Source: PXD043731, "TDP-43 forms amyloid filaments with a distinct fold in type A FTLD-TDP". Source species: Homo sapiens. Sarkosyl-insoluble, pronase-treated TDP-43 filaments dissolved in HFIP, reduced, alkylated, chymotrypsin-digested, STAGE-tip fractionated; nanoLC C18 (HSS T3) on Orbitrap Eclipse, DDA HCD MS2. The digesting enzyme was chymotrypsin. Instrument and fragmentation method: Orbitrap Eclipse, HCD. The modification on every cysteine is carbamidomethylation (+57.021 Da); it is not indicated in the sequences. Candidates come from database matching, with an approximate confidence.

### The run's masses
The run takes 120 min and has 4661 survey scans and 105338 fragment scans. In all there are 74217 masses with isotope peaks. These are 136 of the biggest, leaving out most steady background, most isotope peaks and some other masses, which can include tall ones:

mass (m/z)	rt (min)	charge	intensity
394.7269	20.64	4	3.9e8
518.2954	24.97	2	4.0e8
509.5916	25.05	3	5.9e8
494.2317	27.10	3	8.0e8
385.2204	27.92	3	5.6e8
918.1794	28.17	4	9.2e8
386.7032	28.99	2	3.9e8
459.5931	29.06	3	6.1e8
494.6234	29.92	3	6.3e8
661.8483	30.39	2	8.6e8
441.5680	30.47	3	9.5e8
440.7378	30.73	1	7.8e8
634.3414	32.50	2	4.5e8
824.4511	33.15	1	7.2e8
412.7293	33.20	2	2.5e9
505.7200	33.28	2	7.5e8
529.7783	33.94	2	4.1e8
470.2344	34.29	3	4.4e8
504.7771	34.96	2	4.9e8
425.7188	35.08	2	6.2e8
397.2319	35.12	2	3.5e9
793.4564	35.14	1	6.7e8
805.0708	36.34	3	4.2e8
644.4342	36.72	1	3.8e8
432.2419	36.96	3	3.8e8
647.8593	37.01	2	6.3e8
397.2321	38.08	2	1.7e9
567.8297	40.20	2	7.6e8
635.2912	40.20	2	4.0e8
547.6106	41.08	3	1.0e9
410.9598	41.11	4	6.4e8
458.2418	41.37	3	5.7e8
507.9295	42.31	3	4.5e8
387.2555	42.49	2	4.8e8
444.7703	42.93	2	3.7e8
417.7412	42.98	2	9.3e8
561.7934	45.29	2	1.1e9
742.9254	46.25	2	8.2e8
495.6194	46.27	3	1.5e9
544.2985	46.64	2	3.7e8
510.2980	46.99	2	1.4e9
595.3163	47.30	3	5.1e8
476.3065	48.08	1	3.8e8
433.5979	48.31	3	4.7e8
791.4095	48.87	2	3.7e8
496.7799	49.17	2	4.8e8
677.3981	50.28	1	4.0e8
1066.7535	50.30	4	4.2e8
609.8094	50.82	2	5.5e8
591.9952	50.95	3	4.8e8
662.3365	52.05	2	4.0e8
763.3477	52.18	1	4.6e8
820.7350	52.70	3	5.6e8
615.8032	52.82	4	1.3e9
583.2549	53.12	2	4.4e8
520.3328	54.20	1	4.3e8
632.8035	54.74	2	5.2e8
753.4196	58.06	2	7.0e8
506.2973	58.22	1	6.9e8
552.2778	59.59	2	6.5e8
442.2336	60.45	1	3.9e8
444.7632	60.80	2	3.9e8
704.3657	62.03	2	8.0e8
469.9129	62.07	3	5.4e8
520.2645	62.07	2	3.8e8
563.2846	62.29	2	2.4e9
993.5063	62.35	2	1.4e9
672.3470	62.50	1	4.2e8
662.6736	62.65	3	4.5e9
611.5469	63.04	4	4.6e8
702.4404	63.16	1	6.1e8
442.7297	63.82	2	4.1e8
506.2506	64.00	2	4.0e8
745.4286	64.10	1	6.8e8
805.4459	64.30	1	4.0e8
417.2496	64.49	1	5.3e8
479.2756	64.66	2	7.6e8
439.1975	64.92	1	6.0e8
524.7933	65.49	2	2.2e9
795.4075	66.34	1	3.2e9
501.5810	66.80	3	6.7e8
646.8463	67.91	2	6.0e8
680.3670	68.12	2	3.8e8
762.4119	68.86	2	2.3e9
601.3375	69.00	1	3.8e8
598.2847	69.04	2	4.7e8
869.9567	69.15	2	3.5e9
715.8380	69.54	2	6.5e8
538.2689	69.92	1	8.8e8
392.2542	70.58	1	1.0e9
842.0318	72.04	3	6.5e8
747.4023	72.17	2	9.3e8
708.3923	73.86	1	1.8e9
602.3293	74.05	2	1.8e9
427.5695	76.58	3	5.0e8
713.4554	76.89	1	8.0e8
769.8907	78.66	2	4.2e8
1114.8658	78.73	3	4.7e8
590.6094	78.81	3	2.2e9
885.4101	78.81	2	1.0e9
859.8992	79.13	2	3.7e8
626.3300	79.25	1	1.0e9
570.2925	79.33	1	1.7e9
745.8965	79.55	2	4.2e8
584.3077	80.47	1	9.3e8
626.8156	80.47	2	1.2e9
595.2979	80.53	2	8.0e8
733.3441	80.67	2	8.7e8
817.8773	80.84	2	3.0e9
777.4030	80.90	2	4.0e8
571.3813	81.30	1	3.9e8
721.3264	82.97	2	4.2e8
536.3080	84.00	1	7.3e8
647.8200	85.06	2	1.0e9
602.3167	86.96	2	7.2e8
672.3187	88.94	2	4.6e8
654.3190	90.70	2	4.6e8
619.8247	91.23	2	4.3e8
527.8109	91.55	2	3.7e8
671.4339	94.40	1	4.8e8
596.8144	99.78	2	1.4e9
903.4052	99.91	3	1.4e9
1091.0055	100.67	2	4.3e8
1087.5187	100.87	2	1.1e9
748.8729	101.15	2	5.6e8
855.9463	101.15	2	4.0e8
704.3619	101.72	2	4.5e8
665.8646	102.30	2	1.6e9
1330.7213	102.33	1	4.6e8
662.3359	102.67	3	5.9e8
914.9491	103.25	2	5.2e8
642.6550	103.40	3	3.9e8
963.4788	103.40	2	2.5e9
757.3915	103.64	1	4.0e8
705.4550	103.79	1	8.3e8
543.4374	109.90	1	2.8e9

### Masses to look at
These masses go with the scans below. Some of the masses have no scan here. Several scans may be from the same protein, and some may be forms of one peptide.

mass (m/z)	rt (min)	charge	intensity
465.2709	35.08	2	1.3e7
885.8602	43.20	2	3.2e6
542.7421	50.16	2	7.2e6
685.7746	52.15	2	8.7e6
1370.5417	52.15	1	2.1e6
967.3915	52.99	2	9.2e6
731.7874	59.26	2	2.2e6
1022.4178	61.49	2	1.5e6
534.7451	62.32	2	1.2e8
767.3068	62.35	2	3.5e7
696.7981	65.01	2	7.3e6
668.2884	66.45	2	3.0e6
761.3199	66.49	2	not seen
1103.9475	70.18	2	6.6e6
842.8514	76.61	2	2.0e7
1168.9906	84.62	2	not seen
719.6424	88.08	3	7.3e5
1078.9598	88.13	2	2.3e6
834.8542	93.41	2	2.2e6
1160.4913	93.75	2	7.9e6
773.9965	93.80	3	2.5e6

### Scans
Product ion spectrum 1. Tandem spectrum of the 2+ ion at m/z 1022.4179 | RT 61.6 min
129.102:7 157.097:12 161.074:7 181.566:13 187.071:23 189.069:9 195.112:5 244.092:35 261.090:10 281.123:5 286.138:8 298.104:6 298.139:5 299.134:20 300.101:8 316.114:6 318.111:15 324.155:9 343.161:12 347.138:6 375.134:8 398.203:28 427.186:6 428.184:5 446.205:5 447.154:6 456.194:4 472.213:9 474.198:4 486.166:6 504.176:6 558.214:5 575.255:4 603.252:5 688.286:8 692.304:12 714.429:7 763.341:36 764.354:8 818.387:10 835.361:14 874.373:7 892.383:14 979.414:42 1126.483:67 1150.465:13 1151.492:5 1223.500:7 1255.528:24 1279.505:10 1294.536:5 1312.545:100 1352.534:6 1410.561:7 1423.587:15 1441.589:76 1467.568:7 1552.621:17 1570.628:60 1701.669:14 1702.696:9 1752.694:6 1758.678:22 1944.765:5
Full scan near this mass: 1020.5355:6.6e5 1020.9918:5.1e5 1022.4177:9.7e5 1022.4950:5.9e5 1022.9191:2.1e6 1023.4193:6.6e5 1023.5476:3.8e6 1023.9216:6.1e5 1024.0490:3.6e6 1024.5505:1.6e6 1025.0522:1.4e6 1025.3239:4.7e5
Top hit: VGEGMEEGEFSEAREDMAA - 99%
Ion assignments:
692.304  y6
763.341  y7
892.383  y8
979.414  y9
1126.483  y10
1255.528  y11
1312.545  y12
1441.589  y13
1570.628  y14
1701.669  y15
1758.678  y16
1944.765  y18
157.097  b2
286.138  b3
343.161  b4
474.198  b5
603.252  b6
1352.534  b13
1752.694  b16
874.373  y8-H2O
1294.536  y12-H2O
1423.587  y13-H2O
1552.621  y14-H2O
456.194  b5-H2O
129.102  a2
446.205  a5
161.074  internal GM-CO
187.071  internal GE
189.069  internal GM
244.092  internal GEG
261.090  internal ME
298.104  internal EEG-H2O
300.101  internal EGM-H2O
316.114  internal EEG
318.111  internal EGM
375.134  internal GEGM
447.154  internal EGME
472.213  internal ARED

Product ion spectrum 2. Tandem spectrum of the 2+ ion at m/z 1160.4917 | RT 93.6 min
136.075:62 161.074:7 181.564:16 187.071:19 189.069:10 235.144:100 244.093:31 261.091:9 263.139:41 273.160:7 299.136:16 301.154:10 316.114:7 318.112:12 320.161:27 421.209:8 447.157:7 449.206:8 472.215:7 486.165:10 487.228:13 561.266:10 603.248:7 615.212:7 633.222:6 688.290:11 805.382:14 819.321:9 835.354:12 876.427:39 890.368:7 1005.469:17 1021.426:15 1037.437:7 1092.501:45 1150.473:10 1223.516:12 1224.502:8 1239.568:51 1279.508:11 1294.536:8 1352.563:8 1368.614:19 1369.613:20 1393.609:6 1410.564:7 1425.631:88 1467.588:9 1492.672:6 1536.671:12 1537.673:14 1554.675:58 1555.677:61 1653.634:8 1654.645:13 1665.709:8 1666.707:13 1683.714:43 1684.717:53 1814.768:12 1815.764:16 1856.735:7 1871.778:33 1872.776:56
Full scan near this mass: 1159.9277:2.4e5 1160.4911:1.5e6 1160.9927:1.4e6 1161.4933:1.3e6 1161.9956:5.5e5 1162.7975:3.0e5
Top hit: YVGEGMEEGEFSEAREDMAAL - 99%
Ion assignments:
805.382  y7
876.427  y8
1005.469  y9
1092.501  y10
1239.568  y11
1368.614  y12
1425.631  y13
1554.675  y14
1683.714  y15
1814.768  y16
1871.778  y17
263.139  b2
320.161  b3
449.206  b4
1536.671  y14-H2O
1665.709  y15-H2O
1666.707  y15-NH3
235.144  a2
421.209  a4
161.074  internal GM-CO
187.071  internal GE
189.069  internal GM
244.093  internal GEG
261.091  internal ME
316.114  internal EEG
318.112  internal EGM
447.157  internal EGME
472.215  internal ARED
136.075  Imm-Y
1369.613  y12 13C
1537.673  y14-H2O 13C
1555.677  y14 13C
1684.717  y15 13C
1815.764  y16 13C
1872.776  y17 13C

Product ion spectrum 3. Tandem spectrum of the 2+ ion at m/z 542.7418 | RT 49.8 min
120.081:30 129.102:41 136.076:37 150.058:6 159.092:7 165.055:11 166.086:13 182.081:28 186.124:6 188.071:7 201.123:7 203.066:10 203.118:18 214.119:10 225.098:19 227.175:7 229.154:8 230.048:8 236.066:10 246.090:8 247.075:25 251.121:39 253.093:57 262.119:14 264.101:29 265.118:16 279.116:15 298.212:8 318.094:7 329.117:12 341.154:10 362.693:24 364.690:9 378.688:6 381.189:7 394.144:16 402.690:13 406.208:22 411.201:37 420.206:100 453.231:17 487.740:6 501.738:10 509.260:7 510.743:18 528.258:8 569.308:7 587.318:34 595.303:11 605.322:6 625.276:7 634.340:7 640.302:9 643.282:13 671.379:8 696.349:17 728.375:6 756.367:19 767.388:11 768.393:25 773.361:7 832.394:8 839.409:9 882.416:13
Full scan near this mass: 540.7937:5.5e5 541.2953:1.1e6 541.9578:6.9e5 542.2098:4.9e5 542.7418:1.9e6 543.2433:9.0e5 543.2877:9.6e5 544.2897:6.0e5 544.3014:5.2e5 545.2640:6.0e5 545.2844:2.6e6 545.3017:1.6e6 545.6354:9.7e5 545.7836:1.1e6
Top hit: DHKFDLM(+15.99)Y - 99%
Ion assignments:
182.081  y1
329.117  y2
832.394  y6
253.093  b2
381.189  b3
528.258  b4
643.282  b5
756.367  b6
378.688  b6 2+
265.118  y2-CH4SO
640.302  y5-CH4SO
768.393  y6-CH4SO
625.276  b5-H2O
839.409  b7-CH4SO
225.098  a2
728.375  a6
510.743  prec-CH4SO 2+
120.081  Imm-F
136.076  Imm-Y

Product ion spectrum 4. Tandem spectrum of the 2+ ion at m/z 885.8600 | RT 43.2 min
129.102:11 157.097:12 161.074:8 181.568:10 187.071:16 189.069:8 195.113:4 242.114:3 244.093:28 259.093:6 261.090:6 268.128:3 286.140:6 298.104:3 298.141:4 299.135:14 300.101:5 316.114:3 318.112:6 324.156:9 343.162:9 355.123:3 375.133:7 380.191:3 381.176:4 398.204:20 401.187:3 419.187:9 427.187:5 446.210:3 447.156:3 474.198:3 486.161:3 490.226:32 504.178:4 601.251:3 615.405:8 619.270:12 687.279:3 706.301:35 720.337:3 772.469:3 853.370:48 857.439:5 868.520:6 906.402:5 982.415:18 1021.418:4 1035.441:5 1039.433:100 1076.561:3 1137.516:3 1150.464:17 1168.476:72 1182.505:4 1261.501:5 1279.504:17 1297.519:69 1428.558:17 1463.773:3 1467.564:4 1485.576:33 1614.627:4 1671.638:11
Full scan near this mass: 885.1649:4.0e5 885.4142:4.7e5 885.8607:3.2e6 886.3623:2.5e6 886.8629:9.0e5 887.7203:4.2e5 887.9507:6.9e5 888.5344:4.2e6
Compared with scan 1, the neutral mass is about 273.12 Da lighter. The peaks in common include that scan's b2, b3, b4 and b5. Moved by the same mass: that scan's y6 to 419.187 (y3 here), y7 to 490.226 (y4 here), y8 to 619.270 (y5 here), y9 to 706.301 (y6 here), y10 to 853.370 (y7 here).
Top hit: VGEGMEEGEFSEARED - 99%
Ion assignments:
419.187  y3
490.226  y4
619.270  y5
706.301  y6
853.370  y7
982.415  y8
1039.433  y9
1168.476  y10
1297.519  y11
1428.558  y12
1485.576  y13
1614.627  y14
1671.638  y15
157.097  b2
286.140  b3
343.162  b4
474.198  b5
1021.418  y9-H2O
1150.464  y10-H2O
1279.504  y11-H2O
1467.564  y13-H2O
268.128  b3-H2O
129.102  a2
446.210  a5
161.074  internal GM-CO
187.071  internal GE
189.069  internal GM
244.093  internal GEG
259.093  internal EE
261.090  internal ME
298.104  internal EEG-H2O
300.101  internal EGM-H2O
316.114  internal EEG
318.112  internal EGM
375.133  internal GEGM
447.156  internal EGME

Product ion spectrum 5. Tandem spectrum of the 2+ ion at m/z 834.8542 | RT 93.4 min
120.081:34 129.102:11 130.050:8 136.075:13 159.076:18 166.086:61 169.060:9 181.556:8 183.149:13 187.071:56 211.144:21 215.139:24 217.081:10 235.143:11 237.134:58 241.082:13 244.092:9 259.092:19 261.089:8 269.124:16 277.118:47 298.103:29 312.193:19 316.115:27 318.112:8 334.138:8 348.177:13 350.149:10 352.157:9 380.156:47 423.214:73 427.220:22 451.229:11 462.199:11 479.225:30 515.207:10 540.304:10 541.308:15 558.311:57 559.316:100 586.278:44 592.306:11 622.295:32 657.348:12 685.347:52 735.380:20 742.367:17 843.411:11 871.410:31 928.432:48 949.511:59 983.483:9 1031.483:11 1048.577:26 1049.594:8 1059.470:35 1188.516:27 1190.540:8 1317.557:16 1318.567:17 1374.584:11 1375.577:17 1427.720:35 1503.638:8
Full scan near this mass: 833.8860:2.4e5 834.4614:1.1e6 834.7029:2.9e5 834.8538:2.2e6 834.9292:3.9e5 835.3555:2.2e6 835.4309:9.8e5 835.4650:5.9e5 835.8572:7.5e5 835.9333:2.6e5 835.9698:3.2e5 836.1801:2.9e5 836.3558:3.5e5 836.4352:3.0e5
Top hit: VHWYVGEGMEEGEF - 99%
Ion assignments:
166.086  y1
237.134  b2
423.214  b3
586.278  b4
685.347  b5
742.367  b6
871.410  b7
928.432  b8
1059.470  b9
1188.516  b10
1317.557  b11
1374.584  b12
277.118  y2-H2O
334.138  y3-H2O
657.348  a5
843.411  a7
1031.483  a9
244.092  internal GEG
298.103  internal EEG-H2O
316.115  internal EEG
318.112  internal EGM
120.081  Imm-F
136.075  Imm-Y
1318.567  b11 13C
1375.577  b12 13C

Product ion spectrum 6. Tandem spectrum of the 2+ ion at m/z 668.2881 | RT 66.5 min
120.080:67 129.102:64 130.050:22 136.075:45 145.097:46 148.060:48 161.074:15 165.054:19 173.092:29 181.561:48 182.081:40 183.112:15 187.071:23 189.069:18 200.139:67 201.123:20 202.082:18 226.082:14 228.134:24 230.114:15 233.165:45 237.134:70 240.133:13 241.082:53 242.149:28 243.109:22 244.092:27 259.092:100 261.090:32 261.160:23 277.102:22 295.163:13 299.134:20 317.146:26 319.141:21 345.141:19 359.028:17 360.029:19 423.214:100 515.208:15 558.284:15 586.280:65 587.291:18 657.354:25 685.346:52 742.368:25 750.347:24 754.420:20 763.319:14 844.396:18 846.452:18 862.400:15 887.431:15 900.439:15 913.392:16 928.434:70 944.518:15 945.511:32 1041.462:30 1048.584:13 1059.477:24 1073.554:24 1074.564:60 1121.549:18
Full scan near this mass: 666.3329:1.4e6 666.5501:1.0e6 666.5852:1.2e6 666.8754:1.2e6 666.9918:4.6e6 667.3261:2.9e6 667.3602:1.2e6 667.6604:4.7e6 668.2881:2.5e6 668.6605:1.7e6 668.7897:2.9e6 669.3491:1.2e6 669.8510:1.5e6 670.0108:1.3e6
Compared with scan 5, the neutral mass is about 333.13 Da lighter. The peaks in common include scan 5's b2, b3, b4, b5, b6, b8 and b9.
Top hit: VHWYVGEGMEE - 99%
Ion assignments:
148.060  y1
277.102  y2
237.134  b2
423.214  b3
586.280  b4
685.346  b5
742.368  b6
928.434  b8
1059.477  b9
130.050  y1-H2O
259.092  y2-H2O
1041.462  b9-H2O
558.284  a4
657.354  a5
900.439  a8
226.082  internal GEG-H2O
244.092  internal GEG
136.075  Imm-Y

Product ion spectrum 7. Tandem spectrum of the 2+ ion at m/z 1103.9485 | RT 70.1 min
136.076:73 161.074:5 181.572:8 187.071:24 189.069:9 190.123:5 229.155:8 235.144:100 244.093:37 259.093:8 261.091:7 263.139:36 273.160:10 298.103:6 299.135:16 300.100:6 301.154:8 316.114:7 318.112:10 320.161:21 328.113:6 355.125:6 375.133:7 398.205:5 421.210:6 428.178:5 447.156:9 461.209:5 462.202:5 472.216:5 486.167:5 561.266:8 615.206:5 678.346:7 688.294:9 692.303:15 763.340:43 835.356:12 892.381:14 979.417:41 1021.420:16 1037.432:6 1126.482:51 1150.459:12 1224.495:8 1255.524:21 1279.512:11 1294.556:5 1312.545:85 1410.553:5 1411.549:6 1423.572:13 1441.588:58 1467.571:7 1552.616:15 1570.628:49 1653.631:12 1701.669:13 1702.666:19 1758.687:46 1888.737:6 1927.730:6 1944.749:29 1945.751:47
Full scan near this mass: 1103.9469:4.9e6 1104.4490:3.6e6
Relative to scan 2, the neutral mass is about 113.09 Da lighter. Shared peaks include that scan's b2 and b3. Shifted by that mass: scan 2's y7 to 692.303 (y6 here), y8 to 763.340 (y7 here), y9 to 892.381 (y8 here), y10 to 979.417 (y9 here), y11 to 1126.482 (y10 here).
Top hit: YVGEGMEEGEFSEAREDMAA - 99%
Ion assignments:
692.303  y6
763.340  y7
892.381  y8
979.417  y9
1126.482  y10
1255.524  y11
1312.545  y12
1441.588  y13
1570.628  y14
1701.669  y15
1758.687  y16
1944.749  y18
263.139  b2
320.161  b3
1423.572  y13-H2O
1552.616  y14-H2O
1927.730  y18-NH3
235.144  a2
161.074  internal GM-CO
187.071  internal GE
189.069  internal GM
244.093  internal GEG
259.093  internal EE
261.091  internal ME
298.103  internal EEG-H2O
300.100  internal EGM-H2O
316.114  internal EEG
318.112  internal EGM
375.133  internal GEGM
447.156  internal EGME
472.216  internal ARED
136.076  Imm-Y
1702.666  y15 13C
1945.751  y18 13C

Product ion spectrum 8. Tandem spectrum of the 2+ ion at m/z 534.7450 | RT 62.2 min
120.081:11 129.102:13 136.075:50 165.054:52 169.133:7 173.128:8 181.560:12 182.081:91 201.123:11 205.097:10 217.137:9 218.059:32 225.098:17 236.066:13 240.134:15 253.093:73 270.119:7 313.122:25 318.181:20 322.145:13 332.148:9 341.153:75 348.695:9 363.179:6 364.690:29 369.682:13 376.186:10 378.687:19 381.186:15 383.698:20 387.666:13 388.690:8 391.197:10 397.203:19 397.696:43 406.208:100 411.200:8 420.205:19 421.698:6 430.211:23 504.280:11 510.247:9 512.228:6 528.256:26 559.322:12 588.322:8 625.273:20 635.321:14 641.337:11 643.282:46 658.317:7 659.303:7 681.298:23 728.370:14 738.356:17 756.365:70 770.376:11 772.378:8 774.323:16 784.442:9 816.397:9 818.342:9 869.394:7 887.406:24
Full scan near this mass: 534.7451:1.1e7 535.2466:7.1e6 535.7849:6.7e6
Compared with scan 3, the neutral mass is about 15.99 Da lighter. Recurring here: scan 3's b2, b3, b4, b5, b6, b6 2+ and y1. Moved by the same mass: that scan's y2 to 313.122, y6 to 816.397.
Top hit: DHKFDLMY - 99%
Ion assignments:
182.081  y1
313.122  y2
816.397  y6
253.093  b2
381.186  b3
528.256  b4
643.282  b5
322.145  b5 2+
756.365  b6
378.687  b6 2+
887.406  b7
363.179  b3-H2O
510.247  b4-H2O
625.273  b5-H2O
738.356  b6-H2O
369.682  b6-H2O 2+
869.394  b7-H2O
225.098  a2
728.370  a6
376.186  internal FDL
391.197  internal KFD
504.280  internal KFDL
120.081  Imm-F
136.075  Imm-Y

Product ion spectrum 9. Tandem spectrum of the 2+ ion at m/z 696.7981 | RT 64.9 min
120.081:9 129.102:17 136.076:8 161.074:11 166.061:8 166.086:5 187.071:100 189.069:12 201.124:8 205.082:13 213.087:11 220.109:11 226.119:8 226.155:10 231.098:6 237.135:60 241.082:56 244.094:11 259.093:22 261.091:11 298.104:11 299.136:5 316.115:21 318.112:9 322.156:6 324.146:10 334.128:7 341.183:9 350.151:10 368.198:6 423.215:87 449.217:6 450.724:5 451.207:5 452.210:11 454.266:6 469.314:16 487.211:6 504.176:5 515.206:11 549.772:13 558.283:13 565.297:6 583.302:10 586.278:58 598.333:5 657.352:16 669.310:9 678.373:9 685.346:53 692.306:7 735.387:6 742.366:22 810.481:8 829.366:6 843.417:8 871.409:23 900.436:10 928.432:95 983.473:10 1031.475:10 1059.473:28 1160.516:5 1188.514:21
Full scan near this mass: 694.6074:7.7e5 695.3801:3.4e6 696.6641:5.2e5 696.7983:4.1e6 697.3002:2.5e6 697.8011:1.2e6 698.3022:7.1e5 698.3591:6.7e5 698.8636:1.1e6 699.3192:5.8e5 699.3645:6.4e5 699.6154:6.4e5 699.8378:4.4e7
Compared with scan 6, the neutral mass is about 57.02 Da heavier. Recurring here: scan 6's b2, b3, b4, b5, b6, b8 and b9. Moved by the same mass: scan 6's y1 to 205.082 (y2 here), y2 to 334.128 (y3 here).
Top hit: VHWYVGEGMEEG - 99%
Ion assignments:
205.082  y2
334.128  y3
237.135  b2
423.215  b3
586.278  b4
685.346  b5
742.366  b6
871.409  b7
928.432  b8
1059.473  b9
1188.514  b10
187.071  y2-H2O
316.115  y3-H2O
504.176  y5-H2O
558.283  a4
657.352  a5
843.417  a7
900.436  a8
1031.475  a9
1160.516  a10
161.074  internal GM-CO
189.069  internal GM
231.098  internal EE-CO
241.082  internal EE-H2O
244.094  internal GEG
259.093  internal EE
261.091  internal ME
318.112  internal EGM
322.156  internal WY-CO
324.146  internal HW
350.151  internal WY
449.217  internal WYV
487.211  internal HWY
136.076  Imm-Y

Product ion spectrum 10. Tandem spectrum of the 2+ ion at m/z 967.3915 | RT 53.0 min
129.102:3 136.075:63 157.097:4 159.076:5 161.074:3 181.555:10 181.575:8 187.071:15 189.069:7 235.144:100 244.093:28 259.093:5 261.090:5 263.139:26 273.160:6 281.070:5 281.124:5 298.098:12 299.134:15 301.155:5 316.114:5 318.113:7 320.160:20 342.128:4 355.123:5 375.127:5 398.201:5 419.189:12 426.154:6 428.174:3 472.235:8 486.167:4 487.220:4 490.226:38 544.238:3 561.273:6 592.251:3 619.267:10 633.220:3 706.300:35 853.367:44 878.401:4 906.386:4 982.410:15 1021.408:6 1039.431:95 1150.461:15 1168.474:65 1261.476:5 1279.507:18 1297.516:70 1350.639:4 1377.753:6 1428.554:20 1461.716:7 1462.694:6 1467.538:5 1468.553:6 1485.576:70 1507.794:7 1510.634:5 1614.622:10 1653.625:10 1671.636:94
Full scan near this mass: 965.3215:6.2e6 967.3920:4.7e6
Relative to scan 4, the neutral mass is about 163.06 Da heavier. The peaks in common include that scan's y8, y9, y10, y11, y12, y13, y14 and y15. Shifted by that mass: scan 4's b2 to 320.160 (b3 here).
Top hit: YVGEGMEEGEFSEARED - 99%
Ion assignments:
419.189  y3
490.226  y4
619.267  y5
706.300  y6
853.367  y7
982.410  y8
1039.431  y9
1168.474  y10
1297.516  y11
1428.554  y12
1485.576  y13
1614.622  y14
1671.636  y15
263.139  b2
320.160  b3
1150.461  y10-H2O
1279.507  y11-H2O
1468.553  y13-NH3
1653.625  y15-H2O
235.144  a2
129.102  internal VG-CO
157.097  internal VG
159.076  internal GE-CO
161.074  internal GM-CO
187.071  internal GE
189.069  internal GM
244.093  internal GEG
259.093  internal EE
261.090  internal ME
316.114  internal EEG
318.113  internal EGM
136.075  Imm-Y

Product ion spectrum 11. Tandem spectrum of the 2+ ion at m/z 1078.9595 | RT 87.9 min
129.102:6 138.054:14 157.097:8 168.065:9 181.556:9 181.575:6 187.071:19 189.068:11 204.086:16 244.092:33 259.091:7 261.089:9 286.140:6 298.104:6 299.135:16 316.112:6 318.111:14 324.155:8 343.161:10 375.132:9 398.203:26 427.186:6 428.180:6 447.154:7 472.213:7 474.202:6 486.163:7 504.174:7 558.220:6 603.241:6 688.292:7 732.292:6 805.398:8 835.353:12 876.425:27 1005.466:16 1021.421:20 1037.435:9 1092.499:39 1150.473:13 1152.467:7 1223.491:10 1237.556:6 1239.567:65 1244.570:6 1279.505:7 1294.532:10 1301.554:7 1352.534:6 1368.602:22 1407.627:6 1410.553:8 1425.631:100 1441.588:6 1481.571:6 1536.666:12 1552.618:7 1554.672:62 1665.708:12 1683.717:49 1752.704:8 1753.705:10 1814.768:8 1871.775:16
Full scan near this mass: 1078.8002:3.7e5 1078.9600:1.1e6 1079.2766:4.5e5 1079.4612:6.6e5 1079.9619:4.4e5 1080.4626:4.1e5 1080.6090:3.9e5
Relative to scan 1, this peptide measures about 113.08 Da heavier. The peaks in common include scan 1's b2, b3, b4, b5, b6, b13 and b16. Moved by the same mass: scan 1's y7 to 876.425 (y8 here), y8 to 1005.466 (y9 here), y9 to 1092.499 (y10 here), y10 to 1239.567 (y11 here), y11 to 1368.602 (y12 here).
Top hit: VGEGMEEGEFSEAREDMAAL - 99%
Ion assignments:
876.425  y8
1005.466  y9
1092.499  y10
1239.567  y11
1368.602  y12
1425.631  y13
1554.672  y14
1683.717  y15
1814.768  y16
1871.775  y17
157.097  b2
286.140  b3
343.161  b4
474.202  b5
603.241  b6
732.292  b7
1352.534  b13
1752.704  b16
1407.627  y13-H2O
1536.666  y14-H2O
1665.708  y15-H2O
129.102  a2
187.071  internal GE
189.068  internal GM
244.092  internal GEG
259.091  internal EE
261.089  internal ME
298.104  internal EEG-H2O
316.112  internal EEG
318.111  internal EGM
375.132  internal GEGM
447.154  internal EGME
472.213  internal ARED
1753.705  b16 13C

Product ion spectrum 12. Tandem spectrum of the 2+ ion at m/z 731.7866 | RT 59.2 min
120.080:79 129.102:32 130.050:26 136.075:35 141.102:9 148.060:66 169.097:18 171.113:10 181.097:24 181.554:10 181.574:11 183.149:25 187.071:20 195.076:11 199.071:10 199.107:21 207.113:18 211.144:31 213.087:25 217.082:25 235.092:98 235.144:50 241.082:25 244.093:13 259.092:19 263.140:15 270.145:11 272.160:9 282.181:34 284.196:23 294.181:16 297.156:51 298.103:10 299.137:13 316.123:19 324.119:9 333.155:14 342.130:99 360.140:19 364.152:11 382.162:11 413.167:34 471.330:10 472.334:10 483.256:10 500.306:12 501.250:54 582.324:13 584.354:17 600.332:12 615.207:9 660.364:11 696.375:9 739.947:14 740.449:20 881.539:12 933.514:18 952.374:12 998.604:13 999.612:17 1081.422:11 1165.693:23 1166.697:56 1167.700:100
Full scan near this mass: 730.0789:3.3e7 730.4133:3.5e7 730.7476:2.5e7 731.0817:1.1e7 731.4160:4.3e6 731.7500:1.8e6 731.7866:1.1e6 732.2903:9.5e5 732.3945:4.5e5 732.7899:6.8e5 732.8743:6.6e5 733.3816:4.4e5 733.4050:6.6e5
Relative to scan 10, the neutral mass is about 471.21 Da lighter. Recurring here: scan 10's b2. Moved by the same mass: scan 10's y5 to 148.060 (y1 here), y6 to 235.092 (y2 here), y7 to 382.162 (y3 here).
Top hit: YVGEGMEEGEFSE - 90%
Ion assignments:
148.060  y1
235.092  y2
382.162  y3
263.140  b2
952.374  b9
1081.422  b10
130.050  y1-H2O
217.082  y2-H2O
364.152  y3-H2O
235.144  a2
244.093  internal GEG
120.080  Imm-F
136.075  Imm-Y

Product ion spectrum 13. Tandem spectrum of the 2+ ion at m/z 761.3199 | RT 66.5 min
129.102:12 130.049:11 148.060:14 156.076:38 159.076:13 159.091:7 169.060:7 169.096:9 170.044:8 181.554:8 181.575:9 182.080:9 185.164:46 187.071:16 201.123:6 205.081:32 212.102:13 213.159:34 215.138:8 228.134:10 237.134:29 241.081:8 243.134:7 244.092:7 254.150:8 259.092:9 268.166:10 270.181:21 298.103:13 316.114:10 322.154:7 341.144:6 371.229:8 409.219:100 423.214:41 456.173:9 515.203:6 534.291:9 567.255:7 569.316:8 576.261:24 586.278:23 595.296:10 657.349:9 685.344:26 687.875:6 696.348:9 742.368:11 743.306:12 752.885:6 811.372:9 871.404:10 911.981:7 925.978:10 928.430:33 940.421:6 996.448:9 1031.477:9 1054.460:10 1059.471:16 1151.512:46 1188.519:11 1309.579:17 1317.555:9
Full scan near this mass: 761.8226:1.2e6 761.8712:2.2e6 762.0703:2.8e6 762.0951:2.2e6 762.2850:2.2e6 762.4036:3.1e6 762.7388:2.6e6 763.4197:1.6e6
Relative to scan 9, the neutral mass is about 129.04 Da heavier. Shared peaks include that scan's b3, b4, b5, b6, b7, b8, b9 and b10.
Top hit: VHWYVGEGMEEGE - 99%
Ion assignments:
148.060  y1
205.081  y2
237.134  b2
423.214  b3
586.278  b4
685.344  b5
742.368  b6
871.404  b7
928.430  b8
1059.471  b9
1188.519  b10
1317.555  b11
130.049  y1-H2O
187.071  y2-H2O
316.114  y3-H2O
657.349  a5
1031.477  a9
244.092  internal GEG
159.091  Imm-W

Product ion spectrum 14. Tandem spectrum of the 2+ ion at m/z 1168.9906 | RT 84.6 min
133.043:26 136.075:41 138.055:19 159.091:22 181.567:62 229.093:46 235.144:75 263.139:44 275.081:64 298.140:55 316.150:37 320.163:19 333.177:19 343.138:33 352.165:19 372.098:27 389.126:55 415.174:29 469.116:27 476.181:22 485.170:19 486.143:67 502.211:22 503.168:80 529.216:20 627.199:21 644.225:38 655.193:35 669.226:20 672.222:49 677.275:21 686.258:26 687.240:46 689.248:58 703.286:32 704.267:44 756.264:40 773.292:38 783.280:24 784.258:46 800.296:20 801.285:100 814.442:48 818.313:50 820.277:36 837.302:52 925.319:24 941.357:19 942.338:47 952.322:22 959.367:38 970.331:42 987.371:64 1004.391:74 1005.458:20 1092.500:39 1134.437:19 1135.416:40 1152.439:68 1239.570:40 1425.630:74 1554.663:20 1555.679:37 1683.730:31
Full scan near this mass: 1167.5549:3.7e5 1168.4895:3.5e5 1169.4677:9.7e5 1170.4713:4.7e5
Top hit: YVGEGM(+15.99)EEGEFSEAREDMAAL at M+1 - 90%
Ion assignments:
1005.458  y9
1092.500  y10
1239.570  y11
1425.630  y13
1554.663  y14
1683.730  y15
263.139  b2
320.163  b3
235.144  a2
136.075  Imm-Y
1555.679  y14 13C

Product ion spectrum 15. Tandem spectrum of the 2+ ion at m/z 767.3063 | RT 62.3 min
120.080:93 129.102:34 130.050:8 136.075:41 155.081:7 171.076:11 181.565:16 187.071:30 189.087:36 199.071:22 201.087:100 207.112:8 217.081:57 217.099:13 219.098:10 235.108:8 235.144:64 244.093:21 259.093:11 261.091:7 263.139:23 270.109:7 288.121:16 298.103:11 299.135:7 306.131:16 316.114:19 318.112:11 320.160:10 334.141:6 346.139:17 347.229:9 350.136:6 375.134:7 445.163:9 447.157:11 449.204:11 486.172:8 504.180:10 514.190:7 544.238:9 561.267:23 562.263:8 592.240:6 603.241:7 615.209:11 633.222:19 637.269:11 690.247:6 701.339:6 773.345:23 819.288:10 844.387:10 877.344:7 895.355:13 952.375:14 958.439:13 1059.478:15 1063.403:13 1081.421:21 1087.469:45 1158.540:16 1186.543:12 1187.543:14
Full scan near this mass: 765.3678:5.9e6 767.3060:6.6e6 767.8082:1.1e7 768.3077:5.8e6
Against scan 12, the neutral mass is about 71.04 Da heavier. Shared peaks include that scan's b2, b9 and b10. Shifted by that mass: scan 12's y1 to 219.098 (y2 here), y2 to 306.131 (y3 here).
Top hit: YVGEGMEEGEFSEA - 99%
Ion assignments:
219.098  y2
306.131  y3
263.139  b2
320.160  b3
449.204  b4
637.269  b6
895.355  b8
952.375  b9
1081.421  b10
201.087  y2-H2O
288.121  y3-H2O
877.344  b8-H2O
1063.403  b10-H2O
235.144  a2
187.071  internal GE
189.087  internal SE-CO
199.071  internal SE-H2O
207.112  internal FS-CO
217.081  internal SE
217.099  internal FS-H2O
235.108  internal FS
244.093  internal GEG
259.093  internal EE
261.091  internal ME
298.103  internal EEG-H2O
316.114  internal EEG
318.112  internal EGM
334.141  internal GEF
375.134  internal GEGM
447.157  internal EGME
120.080  Imm-F
136.075  Imm-Y

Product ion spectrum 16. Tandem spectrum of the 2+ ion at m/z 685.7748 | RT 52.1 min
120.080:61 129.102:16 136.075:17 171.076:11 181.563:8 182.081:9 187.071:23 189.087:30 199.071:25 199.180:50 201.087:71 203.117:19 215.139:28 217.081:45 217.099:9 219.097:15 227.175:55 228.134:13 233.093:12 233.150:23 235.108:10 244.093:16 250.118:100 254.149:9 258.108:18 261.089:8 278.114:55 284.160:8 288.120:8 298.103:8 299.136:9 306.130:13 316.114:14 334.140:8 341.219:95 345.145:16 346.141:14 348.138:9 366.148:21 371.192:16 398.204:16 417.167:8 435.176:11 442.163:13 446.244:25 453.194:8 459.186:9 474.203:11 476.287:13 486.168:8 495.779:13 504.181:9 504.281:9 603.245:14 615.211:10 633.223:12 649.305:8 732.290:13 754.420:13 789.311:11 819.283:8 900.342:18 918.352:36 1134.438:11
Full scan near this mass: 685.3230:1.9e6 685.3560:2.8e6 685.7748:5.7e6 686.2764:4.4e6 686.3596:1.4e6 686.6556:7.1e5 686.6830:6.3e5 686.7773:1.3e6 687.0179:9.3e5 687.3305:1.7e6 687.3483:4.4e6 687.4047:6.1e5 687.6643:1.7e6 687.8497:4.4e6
Relative to scan 15, the neutral mass is about 163.06 Da lighter. Shared peaks include scan 15's y2 and y3. Shifted by that mass: that scan's b6 to 474.203 (b5 here), b8 to 732.290 (b7 here), b9 to 789.311 (b8 here), b10 to 918.352 (b9 here).
Top hit: VGEGMEEGEFSEA - 99%
Ion assignments:
219.097  y2
306.130  y3
453.194  y4
474.203  b5
603.245  b6
732.290  b7
789.311  b8
918.352  b9
201.087  y2-H2O
288.120  y3-H2O
900.342  b9-H2O
1134.438  b11-H2O
129.102  a2
244.093  internal GEG
298.103  internal EEG-H2O
316.114  internal EEG
334.140  internal GEF
120.080  Imm-F

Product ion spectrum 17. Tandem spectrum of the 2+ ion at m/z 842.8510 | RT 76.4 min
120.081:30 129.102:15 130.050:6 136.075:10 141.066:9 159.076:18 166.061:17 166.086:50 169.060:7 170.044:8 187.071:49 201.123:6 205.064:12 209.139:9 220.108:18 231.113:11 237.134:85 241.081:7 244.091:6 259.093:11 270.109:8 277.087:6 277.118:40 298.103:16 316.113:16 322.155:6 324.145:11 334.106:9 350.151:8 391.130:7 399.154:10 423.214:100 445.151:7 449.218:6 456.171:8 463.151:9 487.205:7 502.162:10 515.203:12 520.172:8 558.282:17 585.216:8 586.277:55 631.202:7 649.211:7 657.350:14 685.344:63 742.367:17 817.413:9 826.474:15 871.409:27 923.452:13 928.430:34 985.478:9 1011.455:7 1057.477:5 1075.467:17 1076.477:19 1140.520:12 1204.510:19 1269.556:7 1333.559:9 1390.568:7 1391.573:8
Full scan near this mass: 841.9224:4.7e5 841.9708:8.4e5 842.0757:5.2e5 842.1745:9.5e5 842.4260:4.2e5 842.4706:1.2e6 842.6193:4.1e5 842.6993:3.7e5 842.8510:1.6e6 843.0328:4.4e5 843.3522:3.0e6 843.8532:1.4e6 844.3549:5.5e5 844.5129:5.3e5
Against scan 5, the neutral mass is about 15.99 Da heavier. Recurring here: that scan's b2, b3, b4, b5, b6, b7, b8 and y1. Shifted by that mass: that scan's b9 to 1075.467, b10 to 1204.510, b11 to 1333.559, b12 to 1390.568.
Top hit: VHWYVGEGM(+15.99)EEGEF - 99%
Ion assignments:
166.086  y1
237.134  b2
423.214  b3
586.277  b4
685.344  b5
742.367  b6
871.409  b7
928.430  b8
1075.467  b9
1204.510  b10
1333.559  b11
1390.568  b12
277.118  y2-H2O
1269.556  b11-CH4SO
209.139  a2
558.282  a4
657.350  a5
159.076  internal GE-CO
169.060  internal GE-H2O
187.071  internal GE
205.064  internal GM(+15.99)
241.081  internal EE-H2O
244.091  internal GEG
259.093  internal EE
277.087  internal M(+15.99)E
298.103  internal EEG-H2O
316.113  internal EEG
322.155  internal WY-CO
324.145  internal HW
334.106  internal EGM(+15.99)
350.151  internal WY
391.130  internal GEGM(+15.99)
449.218  internal WYV
463.151  internal EGM(+15.99)E
487.205  internal HWY
120.081  Imm-F
136.075  Imm-Y
1076.477  b9 13C
1391.573  b12 13C

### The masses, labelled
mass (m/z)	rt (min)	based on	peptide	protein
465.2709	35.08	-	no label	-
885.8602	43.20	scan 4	VGEGMEEGEFSEARED	TUBA1B (or a close relative)
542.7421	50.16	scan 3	DHKFDLM(+15.99)Y	TUBA1B (or a close relative)
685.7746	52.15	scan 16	VGEGMEEGEFSEA	TUBA1B (or a close relative)
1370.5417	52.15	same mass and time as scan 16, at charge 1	VGEGMEEGEFSEA	TUBA1B (or a close relative)
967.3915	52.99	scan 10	YVGEGMEEGEFSEARED	TUBA1B (or a close relative)
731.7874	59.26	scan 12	YVGEGMEEGEFSE	TUBA1B (or a close relative)
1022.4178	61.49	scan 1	VGEGMEEGEFSEAREDMAA	TUBA1B (or a close relative)
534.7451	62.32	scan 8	DHKFDLMY	TUBA1B (or a close relative)
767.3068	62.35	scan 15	YVGEGMEEGEFSEA	TUBA1B (or a close relative)
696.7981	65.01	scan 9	VHWYVGEGMEEG	TUBA1B (or a close relative)
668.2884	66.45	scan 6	VHWYVGEGMEE	TUBA1B (or a close relative)
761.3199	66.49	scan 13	VHWYVGEGMEEGE	TUBA1B (or a close relative)
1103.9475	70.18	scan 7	YVGEGMEEGEFSEAREDMAA	TUBA1B (or a close relative)
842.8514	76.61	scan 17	VHWYVGEGM(+15.99)EEGEF	TUBA1B (or a close relative)
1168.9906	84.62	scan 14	YVGEGM(+15.99)EEGEFSEAREDMAAL at M+1	TUBA1B (or a close relative)
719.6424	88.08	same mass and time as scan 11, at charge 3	VGEGMEEGEFSEAREDMAAL	TUBA1B (or a close relative)
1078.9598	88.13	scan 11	VGEGMEEGEFSEAREDMAAL	TUBA1B (or a close relative)
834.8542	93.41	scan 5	VHWYVGEGMEEGEF	TUBA1B (or a close relative)
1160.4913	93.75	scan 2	YVGEGMEEGEFSEAREDMAAL	TUBA1B (or a close relative)
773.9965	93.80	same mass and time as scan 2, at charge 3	YVGEGMEEGEFSEAREDMAAL	TUBA1B (or a close relative)

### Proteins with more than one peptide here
- Scans 1, 2, 3, 4, 5, 6, 7, 8, 9, 10, 11, 12, 13, 14, 15, 16 and 17: 14 peptides of Tubulin alpha-1B chain (TUBA1B, P68363). These scans cover residues 392-399 and 405-428 of its 451 residues. Each could also come from a close relative.